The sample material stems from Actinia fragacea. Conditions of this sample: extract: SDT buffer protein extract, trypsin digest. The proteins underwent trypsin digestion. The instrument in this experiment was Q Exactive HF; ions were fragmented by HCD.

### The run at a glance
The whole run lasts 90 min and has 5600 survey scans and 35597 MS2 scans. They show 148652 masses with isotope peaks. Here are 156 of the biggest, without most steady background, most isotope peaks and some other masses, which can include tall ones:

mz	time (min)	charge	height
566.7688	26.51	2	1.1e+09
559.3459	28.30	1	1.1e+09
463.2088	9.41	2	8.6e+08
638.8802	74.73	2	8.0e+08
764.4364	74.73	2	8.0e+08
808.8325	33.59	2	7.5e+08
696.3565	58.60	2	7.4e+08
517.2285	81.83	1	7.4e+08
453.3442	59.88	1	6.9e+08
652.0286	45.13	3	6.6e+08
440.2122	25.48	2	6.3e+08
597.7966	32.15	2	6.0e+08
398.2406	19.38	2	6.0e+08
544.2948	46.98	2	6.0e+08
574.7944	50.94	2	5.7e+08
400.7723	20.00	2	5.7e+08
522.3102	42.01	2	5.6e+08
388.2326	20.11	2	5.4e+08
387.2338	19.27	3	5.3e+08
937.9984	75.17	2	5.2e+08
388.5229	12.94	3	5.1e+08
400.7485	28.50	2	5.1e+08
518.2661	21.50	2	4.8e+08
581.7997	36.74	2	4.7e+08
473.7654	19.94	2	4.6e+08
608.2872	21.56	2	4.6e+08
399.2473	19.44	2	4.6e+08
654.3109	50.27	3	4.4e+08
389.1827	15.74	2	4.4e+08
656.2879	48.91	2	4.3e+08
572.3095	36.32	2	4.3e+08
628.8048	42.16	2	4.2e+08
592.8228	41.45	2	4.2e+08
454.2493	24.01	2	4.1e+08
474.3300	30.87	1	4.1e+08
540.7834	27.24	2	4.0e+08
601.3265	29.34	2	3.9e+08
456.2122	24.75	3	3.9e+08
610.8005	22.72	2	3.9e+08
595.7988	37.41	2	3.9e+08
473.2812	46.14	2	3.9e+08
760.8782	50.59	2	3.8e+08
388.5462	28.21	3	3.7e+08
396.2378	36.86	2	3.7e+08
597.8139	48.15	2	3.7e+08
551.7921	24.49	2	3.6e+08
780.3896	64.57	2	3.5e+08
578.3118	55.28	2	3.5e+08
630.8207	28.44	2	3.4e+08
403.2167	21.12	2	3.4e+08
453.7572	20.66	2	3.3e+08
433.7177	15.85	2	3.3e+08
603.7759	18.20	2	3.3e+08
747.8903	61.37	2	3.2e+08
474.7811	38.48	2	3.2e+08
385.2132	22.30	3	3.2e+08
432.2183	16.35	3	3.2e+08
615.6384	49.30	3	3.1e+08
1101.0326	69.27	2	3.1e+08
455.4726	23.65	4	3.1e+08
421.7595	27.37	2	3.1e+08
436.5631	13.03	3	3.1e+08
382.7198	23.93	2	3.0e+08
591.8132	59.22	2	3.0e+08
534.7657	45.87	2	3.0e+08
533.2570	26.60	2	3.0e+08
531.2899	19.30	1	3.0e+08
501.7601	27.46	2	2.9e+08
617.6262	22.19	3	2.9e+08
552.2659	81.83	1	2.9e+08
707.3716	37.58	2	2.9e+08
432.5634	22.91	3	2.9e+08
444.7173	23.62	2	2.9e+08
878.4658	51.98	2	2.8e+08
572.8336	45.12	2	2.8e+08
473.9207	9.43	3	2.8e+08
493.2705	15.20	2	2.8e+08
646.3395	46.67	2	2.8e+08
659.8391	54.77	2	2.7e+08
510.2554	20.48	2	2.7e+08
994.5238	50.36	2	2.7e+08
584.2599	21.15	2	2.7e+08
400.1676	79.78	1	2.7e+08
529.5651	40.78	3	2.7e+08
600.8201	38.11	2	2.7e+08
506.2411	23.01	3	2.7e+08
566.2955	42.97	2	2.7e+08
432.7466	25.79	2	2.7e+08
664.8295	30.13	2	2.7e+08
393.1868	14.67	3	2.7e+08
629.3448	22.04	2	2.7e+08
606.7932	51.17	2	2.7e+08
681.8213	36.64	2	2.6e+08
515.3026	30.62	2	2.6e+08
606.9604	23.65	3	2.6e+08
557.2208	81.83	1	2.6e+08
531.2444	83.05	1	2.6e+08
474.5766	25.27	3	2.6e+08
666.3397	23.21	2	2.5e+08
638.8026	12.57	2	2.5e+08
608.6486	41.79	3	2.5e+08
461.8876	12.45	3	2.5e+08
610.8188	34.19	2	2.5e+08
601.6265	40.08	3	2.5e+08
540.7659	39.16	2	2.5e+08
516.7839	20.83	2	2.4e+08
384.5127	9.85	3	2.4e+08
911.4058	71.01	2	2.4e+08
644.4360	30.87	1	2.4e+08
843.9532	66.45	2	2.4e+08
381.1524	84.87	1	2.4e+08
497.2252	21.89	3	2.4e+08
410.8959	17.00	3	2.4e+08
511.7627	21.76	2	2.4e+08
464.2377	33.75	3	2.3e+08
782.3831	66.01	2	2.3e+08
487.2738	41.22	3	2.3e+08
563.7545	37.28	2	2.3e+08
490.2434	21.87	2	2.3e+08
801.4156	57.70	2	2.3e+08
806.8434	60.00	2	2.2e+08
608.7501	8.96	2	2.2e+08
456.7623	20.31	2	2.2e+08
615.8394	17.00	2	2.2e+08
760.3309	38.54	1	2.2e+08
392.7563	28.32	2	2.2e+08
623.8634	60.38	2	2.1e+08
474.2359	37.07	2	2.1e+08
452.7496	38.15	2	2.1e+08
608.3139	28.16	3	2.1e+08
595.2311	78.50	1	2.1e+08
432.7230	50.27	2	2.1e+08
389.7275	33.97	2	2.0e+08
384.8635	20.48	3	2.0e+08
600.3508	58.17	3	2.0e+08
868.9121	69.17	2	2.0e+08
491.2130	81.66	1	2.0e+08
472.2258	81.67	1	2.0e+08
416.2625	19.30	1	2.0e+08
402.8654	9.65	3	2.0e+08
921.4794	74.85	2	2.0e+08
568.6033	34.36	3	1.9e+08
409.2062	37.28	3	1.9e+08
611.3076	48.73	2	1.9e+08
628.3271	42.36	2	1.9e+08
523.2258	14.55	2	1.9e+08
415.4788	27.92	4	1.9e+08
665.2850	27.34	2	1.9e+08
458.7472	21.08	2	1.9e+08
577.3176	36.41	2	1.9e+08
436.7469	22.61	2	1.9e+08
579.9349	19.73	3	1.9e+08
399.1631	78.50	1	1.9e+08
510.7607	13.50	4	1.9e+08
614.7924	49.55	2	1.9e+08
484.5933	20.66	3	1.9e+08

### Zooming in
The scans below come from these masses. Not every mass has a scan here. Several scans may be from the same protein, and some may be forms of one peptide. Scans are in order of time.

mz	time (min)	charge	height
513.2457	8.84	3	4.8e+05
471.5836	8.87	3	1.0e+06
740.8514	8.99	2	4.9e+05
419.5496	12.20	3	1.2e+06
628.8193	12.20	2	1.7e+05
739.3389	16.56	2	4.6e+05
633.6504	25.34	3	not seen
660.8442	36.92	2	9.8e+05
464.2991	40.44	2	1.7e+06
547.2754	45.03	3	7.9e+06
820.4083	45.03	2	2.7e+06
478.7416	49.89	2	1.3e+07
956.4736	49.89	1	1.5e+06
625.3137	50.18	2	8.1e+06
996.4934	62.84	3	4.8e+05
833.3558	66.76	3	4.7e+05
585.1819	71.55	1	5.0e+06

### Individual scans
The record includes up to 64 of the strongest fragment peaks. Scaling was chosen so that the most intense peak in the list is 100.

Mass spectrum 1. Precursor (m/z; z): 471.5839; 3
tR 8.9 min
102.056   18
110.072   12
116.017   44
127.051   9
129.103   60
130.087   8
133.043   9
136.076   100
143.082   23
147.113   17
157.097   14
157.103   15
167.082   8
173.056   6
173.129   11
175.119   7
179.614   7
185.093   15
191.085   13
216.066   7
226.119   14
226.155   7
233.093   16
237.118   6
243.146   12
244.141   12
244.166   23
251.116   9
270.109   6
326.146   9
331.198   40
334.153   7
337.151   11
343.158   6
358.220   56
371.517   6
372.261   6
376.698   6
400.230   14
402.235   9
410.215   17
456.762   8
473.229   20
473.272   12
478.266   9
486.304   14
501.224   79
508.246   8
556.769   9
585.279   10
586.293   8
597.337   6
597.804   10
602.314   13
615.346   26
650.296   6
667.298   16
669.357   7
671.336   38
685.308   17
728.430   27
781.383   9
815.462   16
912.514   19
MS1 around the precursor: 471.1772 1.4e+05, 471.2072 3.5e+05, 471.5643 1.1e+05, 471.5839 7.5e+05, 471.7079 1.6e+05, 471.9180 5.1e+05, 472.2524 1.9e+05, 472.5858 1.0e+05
Peak labels: 147.113 = y1 +K | 244.166 = y2 +P | 372.261 = y3 +K | 486.304 = y4 +N | 615.346 = y5 +E | 728.430 = y6 +L | 815.462 = y7 +S | 912.514 = y8 +P | 456.762 = y8^2 | 244.141 = b2 +RS | 501.224 = b4 +PC[+57.0215] | 251.116 = b4^2 | 685.308 = b6 +PS | 343.158 = b6^2 | 129.103 = y1-H2O | 130.087 = y1-NH3 | 226.155 = y2-H2O | 597.337 = y5-H2O | 667.298 = b6-H2O | 334.153 = b6-H2O^2 | 473.229 = a4 | 669.357 = PSLENK internal | 102.056 = immonium E | 133.043 = immonium C(cam)
Putative IDs:
  RSPC[+57.0215]PSLENKPK, probability 0.99
Source protein: Caspase-3-like (LOC116305833, A0A6P8J0G4, Actinia tenebrosa)

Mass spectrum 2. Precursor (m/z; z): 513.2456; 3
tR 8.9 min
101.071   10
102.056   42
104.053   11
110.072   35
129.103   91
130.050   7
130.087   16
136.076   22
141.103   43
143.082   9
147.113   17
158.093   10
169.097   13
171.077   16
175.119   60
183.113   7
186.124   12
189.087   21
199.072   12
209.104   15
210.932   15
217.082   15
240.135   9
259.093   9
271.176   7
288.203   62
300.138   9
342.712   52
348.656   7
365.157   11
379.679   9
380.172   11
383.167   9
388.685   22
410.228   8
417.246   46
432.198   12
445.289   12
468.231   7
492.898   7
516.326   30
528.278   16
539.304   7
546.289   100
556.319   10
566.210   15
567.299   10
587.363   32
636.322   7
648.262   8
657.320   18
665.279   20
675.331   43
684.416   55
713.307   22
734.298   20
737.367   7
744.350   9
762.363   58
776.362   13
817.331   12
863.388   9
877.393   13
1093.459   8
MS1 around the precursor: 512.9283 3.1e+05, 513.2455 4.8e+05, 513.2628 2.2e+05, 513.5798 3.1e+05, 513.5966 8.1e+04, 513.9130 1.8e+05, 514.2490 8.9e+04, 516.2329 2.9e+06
Peak labels: 175.119 = y1 +R | 288.203 = y2 +I | 417.246 = y3 +E | 546.289 = y4 +E | 675.331 = y5 +E | 762.363 = y6 +S | 877.393 = y7 +D | 1093.459 = y9 +DT | 365.157 = y9^3 | 776.362 = b6 | 388.685 = b6^2 | 863.388 = b7 +S | 432.198 = b7^2 | 158.093 = y1-NH3 | 271.176 = y2-NH3 | 528.278 = y4-H2O | 657.320 = y5-H2O | 744.350 = y6-H2O | 300.138 = b2-NH3 | 379.679 = b6-H2O^2 | 380.172 = b6-NH3^2 | 189.087 = DT-CO internal | 199.072 = DT-H2O internal | 217.082 = DT internal | 259.093 = EE internal | 102.056 = immonium E | 104.053 = immonium M
Putative IDs:
  K[+57.0215]MKDTDSEEEIR, probability 0.65
  KMK[+57.0215]DTDSEEEIR, probability 0.05
Source protein: Calmodulin-like protein 12 (LOC116309061, A0A6P8J6M5, Actinia tenebrosa), if the peptide is right

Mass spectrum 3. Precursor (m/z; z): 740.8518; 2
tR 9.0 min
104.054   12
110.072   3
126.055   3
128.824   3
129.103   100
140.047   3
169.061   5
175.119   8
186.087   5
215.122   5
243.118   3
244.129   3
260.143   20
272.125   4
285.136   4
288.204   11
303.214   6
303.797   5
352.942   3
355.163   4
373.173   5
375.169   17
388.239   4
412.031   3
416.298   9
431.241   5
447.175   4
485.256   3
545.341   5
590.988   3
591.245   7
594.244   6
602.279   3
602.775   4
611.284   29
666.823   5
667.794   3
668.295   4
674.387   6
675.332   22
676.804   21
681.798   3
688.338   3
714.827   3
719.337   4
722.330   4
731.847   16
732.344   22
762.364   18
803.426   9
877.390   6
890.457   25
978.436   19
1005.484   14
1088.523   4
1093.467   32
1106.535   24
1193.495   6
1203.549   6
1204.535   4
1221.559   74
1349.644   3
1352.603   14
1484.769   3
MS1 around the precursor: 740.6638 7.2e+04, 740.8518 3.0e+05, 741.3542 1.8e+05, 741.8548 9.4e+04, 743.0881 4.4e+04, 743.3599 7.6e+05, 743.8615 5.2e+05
Peak labels: 175.119 = y1 +R | 288.204 = y2 +I | 675.332 = y5 +EEE | 762.364 = y6 +S | 877.390 = y7 +D | 978.436 = y8 +T | 1093.467 = y9 +D | 1221.559 = y10 +K | 611.284 = y10^2 | 1352.603 = y11 +M | 676.804 = y11^2 | 260.143 = b2 +KM | 388.239 = b3 +K | 719.337 = b6 +DTD | 1193.495 = b10 | 373.173 = y6-NH3^2 | 1203.549 = y10-H2O | 1204.535 = y10-NH3 | 602.279 = y10-H2O^2 | 602.775 = y10-NH3^2 | 667.794 = y11-H2O^2 | 668.295 = y11-NH3^2 | 243.118 = b2-NH3 | 485.256 = b4-H2O | 731.847 = parent-H2O^2 | 732.344 = parent-NH3^2 | 244.129 = KD internal | 375.169 = MKD internal | 104.054 = immonium M
Putative IDs:
  KMKDTDSEEEIR, probability 0.99
Source protein: Calmodulin-like protein 12 (LOC116309061, A0A6P8J6M5, Actinia tenebrosa)

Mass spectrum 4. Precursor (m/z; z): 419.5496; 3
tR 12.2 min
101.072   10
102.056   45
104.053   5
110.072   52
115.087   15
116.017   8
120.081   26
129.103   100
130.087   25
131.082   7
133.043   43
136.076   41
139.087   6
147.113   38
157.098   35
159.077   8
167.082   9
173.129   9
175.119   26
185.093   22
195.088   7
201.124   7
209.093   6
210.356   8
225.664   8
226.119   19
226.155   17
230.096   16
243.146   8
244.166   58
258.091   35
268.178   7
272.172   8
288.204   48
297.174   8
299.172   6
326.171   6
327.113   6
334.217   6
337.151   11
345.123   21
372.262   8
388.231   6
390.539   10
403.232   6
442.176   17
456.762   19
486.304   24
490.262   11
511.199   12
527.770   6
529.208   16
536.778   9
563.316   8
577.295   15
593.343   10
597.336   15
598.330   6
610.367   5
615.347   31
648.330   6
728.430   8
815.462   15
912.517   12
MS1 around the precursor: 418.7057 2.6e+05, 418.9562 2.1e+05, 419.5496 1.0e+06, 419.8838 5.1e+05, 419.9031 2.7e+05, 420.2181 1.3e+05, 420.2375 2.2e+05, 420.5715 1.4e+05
Relative to scan 1, the neutral mass is about 156.10 Da lighter. Recurring here: scan 1's y2, y3, y4, y5, y6, y7, y8 and y8^2. Shifted by that mass: that scan's b4 to 345.123 (b3 here), b6 to 529.208 (b5 here).
Peak labels: 147.113 = y1 +K | 244.166 = y2 +P | 372.262 = y3 +K | 486.304 = y4 +N | 615.347 = y5 +E | 728.430 = y6 +L | 815.462 = y7 +S | 912.517 = y8 +P | 456.762 = y8^2 | 536.778 = y9^2 +C[+57.0215] | 390.539 = y10^3 +P | 185.093 = b2 +SP | 345.123 = b3 +C[+57.0215] | 442.176 = b4 +P | 529.208 = b5 +S | 129.103 = y1-H2O | 130.087 = y1-NH3 | 226.155 = y2-H2O | 597.336 = y5-H2O | 299.172 = y5-H2O^2 | 527.770 = y9-H2O^2 | 167.082 = b2-H2O | 327.113 = b3-H2O | 511.199 = b5-H2O | 157.098 = a2 | 102.056 = immonium E | 133.043 = immonium C(cam)
Putative IDs:
  SPC[+57.0215]PSLENKPK, probability 0.98
Source protein: Caspase-3-like (LOC116305833, A0A6P8J0G4, Actinia tenebrosa)
Probable second peptide in the scan: KRPLDASSDIR, 3+, precursor 419.90. Ions: 175.119 = y1 | 288.204 = y2 | 403.232 = y3 | 490.262 = y4 | 577.295 = y5 | 610.367 = b5 | 648.330 = y6

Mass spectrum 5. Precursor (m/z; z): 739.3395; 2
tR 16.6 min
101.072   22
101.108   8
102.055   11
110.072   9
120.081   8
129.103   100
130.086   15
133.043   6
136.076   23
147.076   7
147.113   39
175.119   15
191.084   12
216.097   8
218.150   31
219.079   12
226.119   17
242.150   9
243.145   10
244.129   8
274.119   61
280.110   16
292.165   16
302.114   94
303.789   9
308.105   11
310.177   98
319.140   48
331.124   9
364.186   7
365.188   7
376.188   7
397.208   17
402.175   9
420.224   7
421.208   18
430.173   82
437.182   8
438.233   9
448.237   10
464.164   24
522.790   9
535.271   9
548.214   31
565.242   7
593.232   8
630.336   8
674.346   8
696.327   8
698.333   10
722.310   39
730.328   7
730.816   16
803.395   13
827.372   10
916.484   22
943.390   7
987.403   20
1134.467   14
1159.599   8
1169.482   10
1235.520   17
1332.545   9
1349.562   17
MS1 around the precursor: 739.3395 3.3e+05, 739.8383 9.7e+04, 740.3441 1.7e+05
Peak labels: 147.113 = y1 +K | 218.150 = y2 +A | 448.237 = y4 +TE | 535.271 = y5 +S | 698.333 = y6 +Y | 827.372 = y7 +E | 987.403 = y8 +C[+57.0215] | 1134.467 = y9 +F | 1235.520 = y10 +T | 1349.562 = y11 +N | 243.145 = b2 +KN | 943.390 = b7 | 129.103 = y1-H2O | 130.086 = y1-NH3 | 1332.545 = y11-NH3 | 226.119 = b2-NH3 | 101.108 = a1 | 730.328 = parent-H2O^2 | 730.816 = parent-NH3^2 | 102.055 = immonium E | 120.081 = immonium F | 133.043 = immonium C(cam) | 136.076 = immonium Y
Putative IDs:
  KNTFC[+57.0215]EYSTEAK, probability 0.99
Source protein: Uncharacterized protein LOC116296574 isoform X2 (LOC116296574, A0A6P8I647, Actinia tenebrosa)

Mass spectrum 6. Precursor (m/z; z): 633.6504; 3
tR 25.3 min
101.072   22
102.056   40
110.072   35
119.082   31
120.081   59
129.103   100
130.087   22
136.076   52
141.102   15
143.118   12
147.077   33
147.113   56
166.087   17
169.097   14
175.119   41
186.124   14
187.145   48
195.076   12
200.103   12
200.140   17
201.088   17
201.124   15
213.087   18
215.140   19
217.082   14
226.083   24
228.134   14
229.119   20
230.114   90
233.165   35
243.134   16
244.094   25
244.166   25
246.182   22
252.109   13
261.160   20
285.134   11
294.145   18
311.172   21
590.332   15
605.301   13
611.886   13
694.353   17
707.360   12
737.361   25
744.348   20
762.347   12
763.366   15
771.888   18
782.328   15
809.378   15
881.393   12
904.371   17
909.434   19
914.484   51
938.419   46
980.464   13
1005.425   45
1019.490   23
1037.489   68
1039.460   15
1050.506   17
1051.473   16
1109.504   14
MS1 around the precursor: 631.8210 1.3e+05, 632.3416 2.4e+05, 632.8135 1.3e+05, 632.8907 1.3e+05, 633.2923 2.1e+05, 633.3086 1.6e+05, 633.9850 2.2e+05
Peak labels: 147.113 = y1 +K | 246.182 = y2 +V | 914.484 = y8 | 707.360 = y12^2 | 771.888 = y13^2 +E | 244.094 = b2 +EN | 129.103 = y1-H2O | 130.087 = y1-NH3 | 226.083 = b2-H2O | 102.056 = a1 | 101.072 = immonium Q
Putative IDs:
  ENIENEQKPDEEVVVK, probability 0.90
Source protein: La-related protein 1B-like (LOC116291868, A0A6P8HJB4, Actinia tenebrosa)
Probable second peptide in the scan: TQVEDENLYR, 2+, precursor 633.80. Ions: 175.119 = y1 | 230.114 = b2 | 694.353 = y5 | 809.378 = y6 | 938.419 = y7 | 1037.489 = y8

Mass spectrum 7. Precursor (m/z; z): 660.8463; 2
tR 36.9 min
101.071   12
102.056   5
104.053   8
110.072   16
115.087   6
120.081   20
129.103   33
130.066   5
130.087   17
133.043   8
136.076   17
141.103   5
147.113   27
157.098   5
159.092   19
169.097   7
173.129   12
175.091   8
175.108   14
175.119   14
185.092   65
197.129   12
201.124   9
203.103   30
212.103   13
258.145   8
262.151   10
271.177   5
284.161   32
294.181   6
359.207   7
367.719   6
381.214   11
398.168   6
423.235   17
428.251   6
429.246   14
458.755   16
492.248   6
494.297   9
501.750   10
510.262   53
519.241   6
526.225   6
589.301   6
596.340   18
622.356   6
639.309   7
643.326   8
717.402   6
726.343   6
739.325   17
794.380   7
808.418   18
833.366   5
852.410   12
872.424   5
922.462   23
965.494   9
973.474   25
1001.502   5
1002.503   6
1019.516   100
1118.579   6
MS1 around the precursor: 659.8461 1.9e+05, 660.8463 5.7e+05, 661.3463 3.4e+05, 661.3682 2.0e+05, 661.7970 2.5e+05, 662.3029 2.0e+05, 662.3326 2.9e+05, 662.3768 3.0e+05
Peak labels: 147.113 = y1 +K | 294.181 = y2 +F | 381.214 = y3 +S | 494.297 = y4 +L | 622.356 = y5 +Q | 808.418 = y7 +GE | 922.462 = y8 +N | 1019.516 = y9 +P | 510.262 = y9^2 | 1118.579 = y10 +V | 203.103 = b2 +TT | 129.103 = y1-H2O | 130.087 = y1-NH3 | 1001.502 = y9-H2O | 501.750 = y9-NH3^2 | 185.092 = b2-H2O | 284.161 = b3-H2O | 175.108 = a2 | 173.129 = TV-CO internal | 197.129 = VP internal | 201.124 = TV internal | 212.103 = PN internal | 398.168 = PNGE internal | 526.225 = PNGEQ internal | 639.309 = PNGEQL internal | 101.071 = immonium Q | 102.056 = immonium E | 120.081 = immonium F
Putative IDs:
  TTVPNGEQLSFK, probability 0.99
Source protein: Tyrosine-protein kinase receptor (LOC116295015, A0A6P8HTK6, Actinia tenebrosa)

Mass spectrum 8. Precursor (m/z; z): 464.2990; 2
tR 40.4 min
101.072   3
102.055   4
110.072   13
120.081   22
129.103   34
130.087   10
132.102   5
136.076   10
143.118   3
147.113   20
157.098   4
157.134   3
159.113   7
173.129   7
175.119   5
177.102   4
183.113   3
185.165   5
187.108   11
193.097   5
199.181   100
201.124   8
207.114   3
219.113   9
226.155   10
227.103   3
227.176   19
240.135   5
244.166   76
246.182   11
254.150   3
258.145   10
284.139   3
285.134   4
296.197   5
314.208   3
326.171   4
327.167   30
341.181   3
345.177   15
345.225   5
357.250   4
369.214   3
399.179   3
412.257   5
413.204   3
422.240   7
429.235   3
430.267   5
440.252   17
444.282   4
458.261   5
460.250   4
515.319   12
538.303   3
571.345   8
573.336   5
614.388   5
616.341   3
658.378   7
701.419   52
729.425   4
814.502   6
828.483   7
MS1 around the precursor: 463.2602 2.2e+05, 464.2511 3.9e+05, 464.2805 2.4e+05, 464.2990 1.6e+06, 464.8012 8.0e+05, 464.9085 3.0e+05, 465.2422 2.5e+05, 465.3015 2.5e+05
Peak labels: 147.113 = y1 +K | 244.166 = y2 +P | 444.282 = y4 +LS | 614.388 = y6 +GI | 701.419 = y7 +S | 814.502 = y8 +I | 227.176 = b2 +II | 314.208 = b3 +S | 129.103 = y1-H2O | 130.087 = y1-NH3 | 226.155 = y2-H2O | 296.197 = b3-H2O | 199.181 = a2 | 173.129 = IS-CO internal | 183.113 = IS-H2O internal | 201.124 = IS internal | 240.135 = ISG-H2O internal | 258.145 = ISG internal
Putative IDs:
  IISGILSPK, probability 0.90
Source protein: Octopamine receptor beta-2R-like (LOC116286229, A0A6P8GWB8, Actinia tenebrosa)

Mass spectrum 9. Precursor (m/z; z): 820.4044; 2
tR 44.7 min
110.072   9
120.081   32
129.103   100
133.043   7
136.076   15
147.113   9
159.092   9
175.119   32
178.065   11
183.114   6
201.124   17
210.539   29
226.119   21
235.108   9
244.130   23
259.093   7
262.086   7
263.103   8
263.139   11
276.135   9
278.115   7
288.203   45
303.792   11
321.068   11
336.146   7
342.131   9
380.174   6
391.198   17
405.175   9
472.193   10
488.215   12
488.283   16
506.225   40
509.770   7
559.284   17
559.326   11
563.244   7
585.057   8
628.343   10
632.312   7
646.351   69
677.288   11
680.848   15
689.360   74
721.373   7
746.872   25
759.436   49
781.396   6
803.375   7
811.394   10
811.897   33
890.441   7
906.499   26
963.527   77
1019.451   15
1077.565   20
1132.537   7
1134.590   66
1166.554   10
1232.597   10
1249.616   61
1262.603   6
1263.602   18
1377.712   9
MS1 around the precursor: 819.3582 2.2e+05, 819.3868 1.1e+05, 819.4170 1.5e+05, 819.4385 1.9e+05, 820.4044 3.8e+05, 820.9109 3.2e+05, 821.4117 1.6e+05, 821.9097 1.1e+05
Peak labels: 175.119 = y1 +R | 288.203 = y2 +L | 488.283 = y4 +AE | 559.326 = y5 +A | 646.351 = y6 +S | 759.436 = y7 +I | 906.499 = y8 +F | 963.527 = y9 +G | 1077.565 = y10 +N | 1134.590 = y11 +G | 1249.616 = y12 +D | 1377.712 = y13 +K | 689.360 = y13^2 | 746.872 = y14^2 +D | 263.103 = b2 +FD | 391.198 = b3 +K | 506.225 = b4 +D | 563.244 = b5 +G | 677.288 = b6 +N | 628.343 = y6-H2O | 559.284 = y11-NH3^2 | 1232.597 = y12-NH3 | 680.848 = y13-NH3^2 | 488.215 = b4-H2O | 235.108 = a2 | 811.394 = parent-H2O^2 | 811.897 = parent-NH3^2 | 183.114 = IS-H2O internal | 201.124 = IS internal | 244.130 = DK internal | 120.081 = immonium F
Putative IDs:
  FDKDGNGFISAAELR, probability 0.90
Source protein: Calmodulin-like protein 12 (LOC116309061, A0A6P8J6M5, Actinia tenebrosa)

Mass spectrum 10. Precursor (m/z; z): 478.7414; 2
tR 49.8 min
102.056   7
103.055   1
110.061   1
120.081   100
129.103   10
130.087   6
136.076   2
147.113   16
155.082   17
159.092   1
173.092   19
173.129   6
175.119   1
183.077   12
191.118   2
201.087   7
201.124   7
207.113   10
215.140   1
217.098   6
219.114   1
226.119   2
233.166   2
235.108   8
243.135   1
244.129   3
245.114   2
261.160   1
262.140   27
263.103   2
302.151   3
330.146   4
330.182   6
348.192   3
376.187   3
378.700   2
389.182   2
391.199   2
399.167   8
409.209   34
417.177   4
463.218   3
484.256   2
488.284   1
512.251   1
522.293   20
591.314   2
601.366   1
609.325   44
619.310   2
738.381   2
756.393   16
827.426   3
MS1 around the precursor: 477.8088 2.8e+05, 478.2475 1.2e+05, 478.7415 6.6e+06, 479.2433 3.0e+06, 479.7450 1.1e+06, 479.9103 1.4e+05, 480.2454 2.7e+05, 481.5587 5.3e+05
Peak labels: 147.113 = y1 +K | 262.140 = y2 +D | 409.209 = y3 +F | 522.293 = y4 +L | 609.325 = y5 +S | 756.393 = y6 +F | 378.700 = y6^2 | 827.426 = y7 +A | 201.087 = b2 +EA | 129.103 = y1-H2O | 130.087 = y1-NH3 | 244.129 = y2-H2O | 245.114 = y2-NH3 | 391.199 = y3-H2O | 591.314 = y5-H2O | 738.381 = y6-H2O | 183.077 = b2-H2O | 330.146 = b3-H2O | 417.177 = b4-H2O | 102.056 = a1 | 173.092 = a2 | 173.129 = SL-CO internal | 191.118 = AF-CO internal | 201.124 = SL internal | 207.113 = FS-CO internal | 217.098 = FS-H2O internal | 219.114 = AF internal | 233.166 = LF-CO internal | 235.108 = FS internal | 261.160 = LF internal | 263.103 = FD internal | 330.182 = FSL-H2O internal | 348.192 = FSL internal | 376.187 = LFD internal | 463.218 = SLFD internal | 120.081 = immonium F
Putative IDs:
  EAFSLFDK, probability 0.98
Source protein: Calmodulin-like protein 12 (LOC116309061, A0A6P8J6M5, Actinia tenebrosa)

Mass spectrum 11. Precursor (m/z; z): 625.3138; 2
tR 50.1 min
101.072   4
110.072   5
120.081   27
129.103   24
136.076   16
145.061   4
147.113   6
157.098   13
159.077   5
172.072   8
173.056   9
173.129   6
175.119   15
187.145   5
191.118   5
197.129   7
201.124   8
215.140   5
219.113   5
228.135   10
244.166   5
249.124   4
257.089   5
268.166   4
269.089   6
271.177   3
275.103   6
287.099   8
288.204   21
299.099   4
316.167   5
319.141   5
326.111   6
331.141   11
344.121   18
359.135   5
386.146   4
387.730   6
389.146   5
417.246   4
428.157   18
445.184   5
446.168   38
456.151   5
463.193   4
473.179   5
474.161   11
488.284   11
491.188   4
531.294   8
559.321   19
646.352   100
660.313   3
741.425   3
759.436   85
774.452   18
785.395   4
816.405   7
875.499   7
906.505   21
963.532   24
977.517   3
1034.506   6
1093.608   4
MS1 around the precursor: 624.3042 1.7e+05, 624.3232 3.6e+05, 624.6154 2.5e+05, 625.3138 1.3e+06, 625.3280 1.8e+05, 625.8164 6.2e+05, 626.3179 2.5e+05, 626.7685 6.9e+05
Compared with scan 9, this peptide measures about 390.18 Da lighter. The peaks in common include scan 9's y1, y2, y4, y5, y6, y7, y8 and y9. Shifted by that mass: scan 9's b5 to 173.056 (b2 here), b6 to 287.099 (b3 here).
Peak labels: 175.119 = y1 +R | 288.204 = y2 +L | 417.246 = y3 +E | 488.284 = y4 +A | 559.321 = y5 +A | 646.352 = y6 +S | 759.436 = y7 +I | 906.505 = y8 +F | 963.532 = y9 +G | 173.056 = b2 +DG | 287.099 = b3 +N | 344.121 = b4 +G | 491.188 = b5 +F | 271.177 = y2-NH3 | 741.425 = y7-H2O | 269.089 = b3-H2O | 326.111 = b4-H2O | 473.179 = b5-H2O | 474.161 = b5-NH3 | 145.061 = a2 | 463.193 = a5 | 159.077 = SA internal | 172.072 = GN internal | 173.129 = IS-CO internal | 201.124 = IS internal | 319.141 = NGF internal | 120.081 = immonium F
Putative IDs:
  DGNGFISAAELR, probability 0.99
Source protein: Calmodulin-like protein 12 (LOC116309061, A0A6P8J6M5, Actinia tenebrosa)

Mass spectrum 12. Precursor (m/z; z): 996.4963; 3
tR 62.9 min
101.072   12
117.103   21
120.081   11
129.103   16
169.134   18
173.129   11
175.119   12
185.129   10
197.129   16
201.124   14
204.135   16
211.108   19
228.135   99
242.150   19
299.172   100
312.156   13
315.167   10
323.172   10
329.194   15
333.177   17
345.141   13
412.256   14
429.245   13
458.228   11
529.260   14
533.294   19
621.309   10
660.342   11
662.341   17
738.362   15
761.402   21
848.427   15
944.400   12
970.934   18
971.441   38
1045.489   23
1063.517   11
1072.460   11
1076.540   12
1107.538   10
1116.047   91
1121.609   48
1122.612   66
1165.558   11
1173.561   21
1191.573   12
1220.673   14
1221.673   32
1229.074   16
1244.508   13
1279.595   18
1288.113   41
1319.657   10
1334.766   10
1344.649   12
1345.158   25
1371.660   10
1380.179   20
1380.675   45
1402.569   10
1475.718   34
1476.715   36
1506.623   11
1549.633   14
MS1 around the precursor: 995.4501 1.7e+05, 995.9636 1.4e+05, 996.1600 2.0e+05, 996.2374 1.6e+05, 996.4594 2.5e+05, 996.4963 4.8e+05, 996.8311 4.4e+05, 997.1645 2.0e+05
Peak labels: 204.135 = y2 +GK | 333.177 = y3 +E | 533.294 = y5 +TV | 662.341 = y6 +E | 761.402 = y7 +V | 1076.540 = y10 +SEV | 1191.573 = y11 +D | 1319.657 = y12 +K | 660.342 = y12^2 | 1116.047 = y20^2 | 1173.561 = y21^2 +D | 1288.113 = y23^2 +TQ | 1344.649 = y24^2 +L | 1380.179 = y25^2 +A | 228.135 = b2 +VQ | 299.172 = b3 +A | 412.256 = b4 +L | 129.103 = y1-H2O | 315.167 = y3-H2O | 1107.538 = y20-NH3^2 | 1229.074 = y22-NH3^2 | 1279.595 = y23-NH3^2 | 1371.660 = y25-NH3^2 | 211.108 = b2-NH3 | 173.129 = TV-CO internal | 185.129 = AL internal | 201.124 = TV internal | 242.150 = QI internal | 345.141 = TQD internal | 458.228 = LTQD internal | 101.072 = immonium Q | 1345.158 = y24^2 iso1 | 1380.675 = y25^2 iso1
Putative IDs:
  VQALTQDPNQIQEAMKDSEVVETVEGK with an M+1 precursor, probability 0.99
Source protein: La-related protein 1B-like (LOC116291868, A0A6P8HJB4, Actinia tenebrosa)

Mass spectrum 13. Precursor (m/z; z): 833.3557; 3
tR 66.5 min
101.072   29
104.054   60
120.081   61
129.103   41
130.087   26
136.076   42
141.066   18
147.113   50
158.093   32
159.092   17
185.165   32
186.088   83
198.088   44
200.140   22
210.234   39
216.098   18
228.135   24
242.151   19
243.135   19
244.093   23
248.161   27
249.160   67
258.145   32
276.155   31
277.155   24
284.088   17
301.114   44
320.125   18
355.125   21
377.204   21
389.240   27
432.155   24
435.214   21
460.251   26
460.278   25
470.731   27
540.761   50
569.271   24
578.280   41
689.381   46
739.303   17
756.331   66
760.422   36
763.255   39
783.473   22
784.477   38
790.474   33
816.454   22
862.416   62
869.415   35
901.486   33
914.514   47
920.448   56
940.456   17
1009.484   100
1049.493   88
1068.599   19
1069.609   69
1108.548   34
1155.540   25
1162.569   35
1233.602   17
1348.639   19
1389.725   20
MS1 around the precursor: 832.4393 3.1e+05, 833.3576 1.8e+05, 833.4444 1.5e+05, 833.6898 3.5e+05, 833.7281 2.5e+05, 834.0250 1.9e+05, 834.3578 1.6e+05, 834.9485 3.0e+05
Peak labels: 147.113 = y1 +K | 276.155 = y2 +E | 389.240 = y3 +I | 460.278 = y4 +A | 689.381 = y6 +TQ | 760.422 = y7 +A | 920.448 = y8 +C[+57.0215] | 1049.493 = y9 +E | 1162.569 = y10 +I | 1233.602 = y11 +A | 1348.639 = y12 +D | 186.088 = b2 +NA | 301.114 = b3 +D | 432.155 = b4 +M | 763.255 = b7 +SED | 129.103 = y1-H2O | 130.087 = y1-NH3 | 258.145 = y2-H2O | 284.088 = b3-NH3 | 158.093 = a2 | 101.072 = immonium Q | 104.054 = immonium M
Putative IDs:
  NADMSEDMQQDAIEC[+57.0215]ATQAIEK, probability 0.99
Source protein: Dynein light chain (LOC116287878, A0A6P8H226, Actinia tenebrosa)

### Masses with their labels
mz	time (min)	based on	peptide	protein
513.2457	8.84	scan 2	K[+57.0215]MKDTDSEEEIR (uncertain)	Calmodulin-like protein 12 (A0A6P8J6M5), if the peptide is right
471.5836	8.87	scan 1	RSPC[+57.0215]PSLENKPK	Caspase-3-like (A0A6P8J0G4)
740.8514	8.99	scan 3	KMKDTDSEEEIR	Calmodulin-like protein 12 (A0A6P8J6M5)
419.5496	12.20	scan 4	SPC[+57.0215]PSLENKPK	Caspase-3-like (A0A6P8J0G4)
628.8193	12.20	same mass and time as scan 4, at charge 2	SPC[+57.0215]PSLENKPK	Caspase-3-like (A0A6P8J0G4)
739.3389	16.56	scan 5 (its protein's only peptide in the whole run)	KNTFC[+57.0215]EYSTEAK	Uncharacterized protein LOC116296574 isoform X2 (A0A6P8I647) (rests on one peptide)
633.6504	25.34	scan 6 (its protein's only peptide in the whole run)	ENIENEQKPDEEVVVK	La-related protein 1B-like (A0A6P8HJB4) (rests on one peptide)
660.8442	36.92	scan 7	TTVPNGEQLSFK	Tyrosine-protein kinase receptor (A0A6P8HTK6)
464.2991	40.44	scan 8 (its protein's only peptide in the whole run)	IISGILSPK	Octopamine receptor beta-2R-like (A0A6P8GWB8) (rests on one peptide)
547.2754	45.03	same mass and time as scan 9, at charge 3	FDKDGNGFISAAELR	Calmodulin-like protein 12 (A0A6P8J6M5)
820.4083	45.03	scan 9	FDKDGNGFISAAELR	Calmodulin-like protein 12 (A0A6P8J6M5)
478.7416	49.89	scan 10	EAFSLFDK	Calmodulin-like protein 12 (A0A6P8J6M5)
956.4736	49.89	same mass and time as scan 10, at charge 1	EAFSLFDK	Calmodulin-like protein 12 (A0A6P8J6M5)
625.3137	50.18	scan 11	DGNGFISAAELR	Calmodulin-like protein 12 (A0A6P8J6M5)
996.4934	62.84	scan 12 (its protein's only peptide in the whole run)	VQALTQDPNQIQEAMKDSEVVETVEGK with an M+1 precursor	La-related protein 1B-like (A0A6P8HJB4) (rests on one peptide)
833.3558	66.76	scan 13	NADMSEDMQQDAIEC[+57.0215]ATQAIEK	Dynein light chain (A0A6P8H226)
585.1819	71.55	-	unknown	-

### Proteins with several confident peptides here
- Scans 1 and 4: 2 peptides of Caspase-3-like (LOC116305833, A0A6P8J0G4, Actinia tenebrosa). These scans cover residues 182-193 of its 309 residues.
- Scans 3, 9, 10 and 11: 4 peptides of Calmodulin-like protein 12 (LOC116309061, A0A6P8J6M5, Actinia tenebrosa). These scans cover residues 15-22, 93-107 and 374-385 of its 447 residues. Scan 2 may belong here too.
- Scans 6 and 12: 2 peptides of La-related protein 1B-like (LOC116291868, A0A6P8HJB4, Actinia tenebrosa). These scans cover residues 137-152 and 359-385 of its 1206 residues.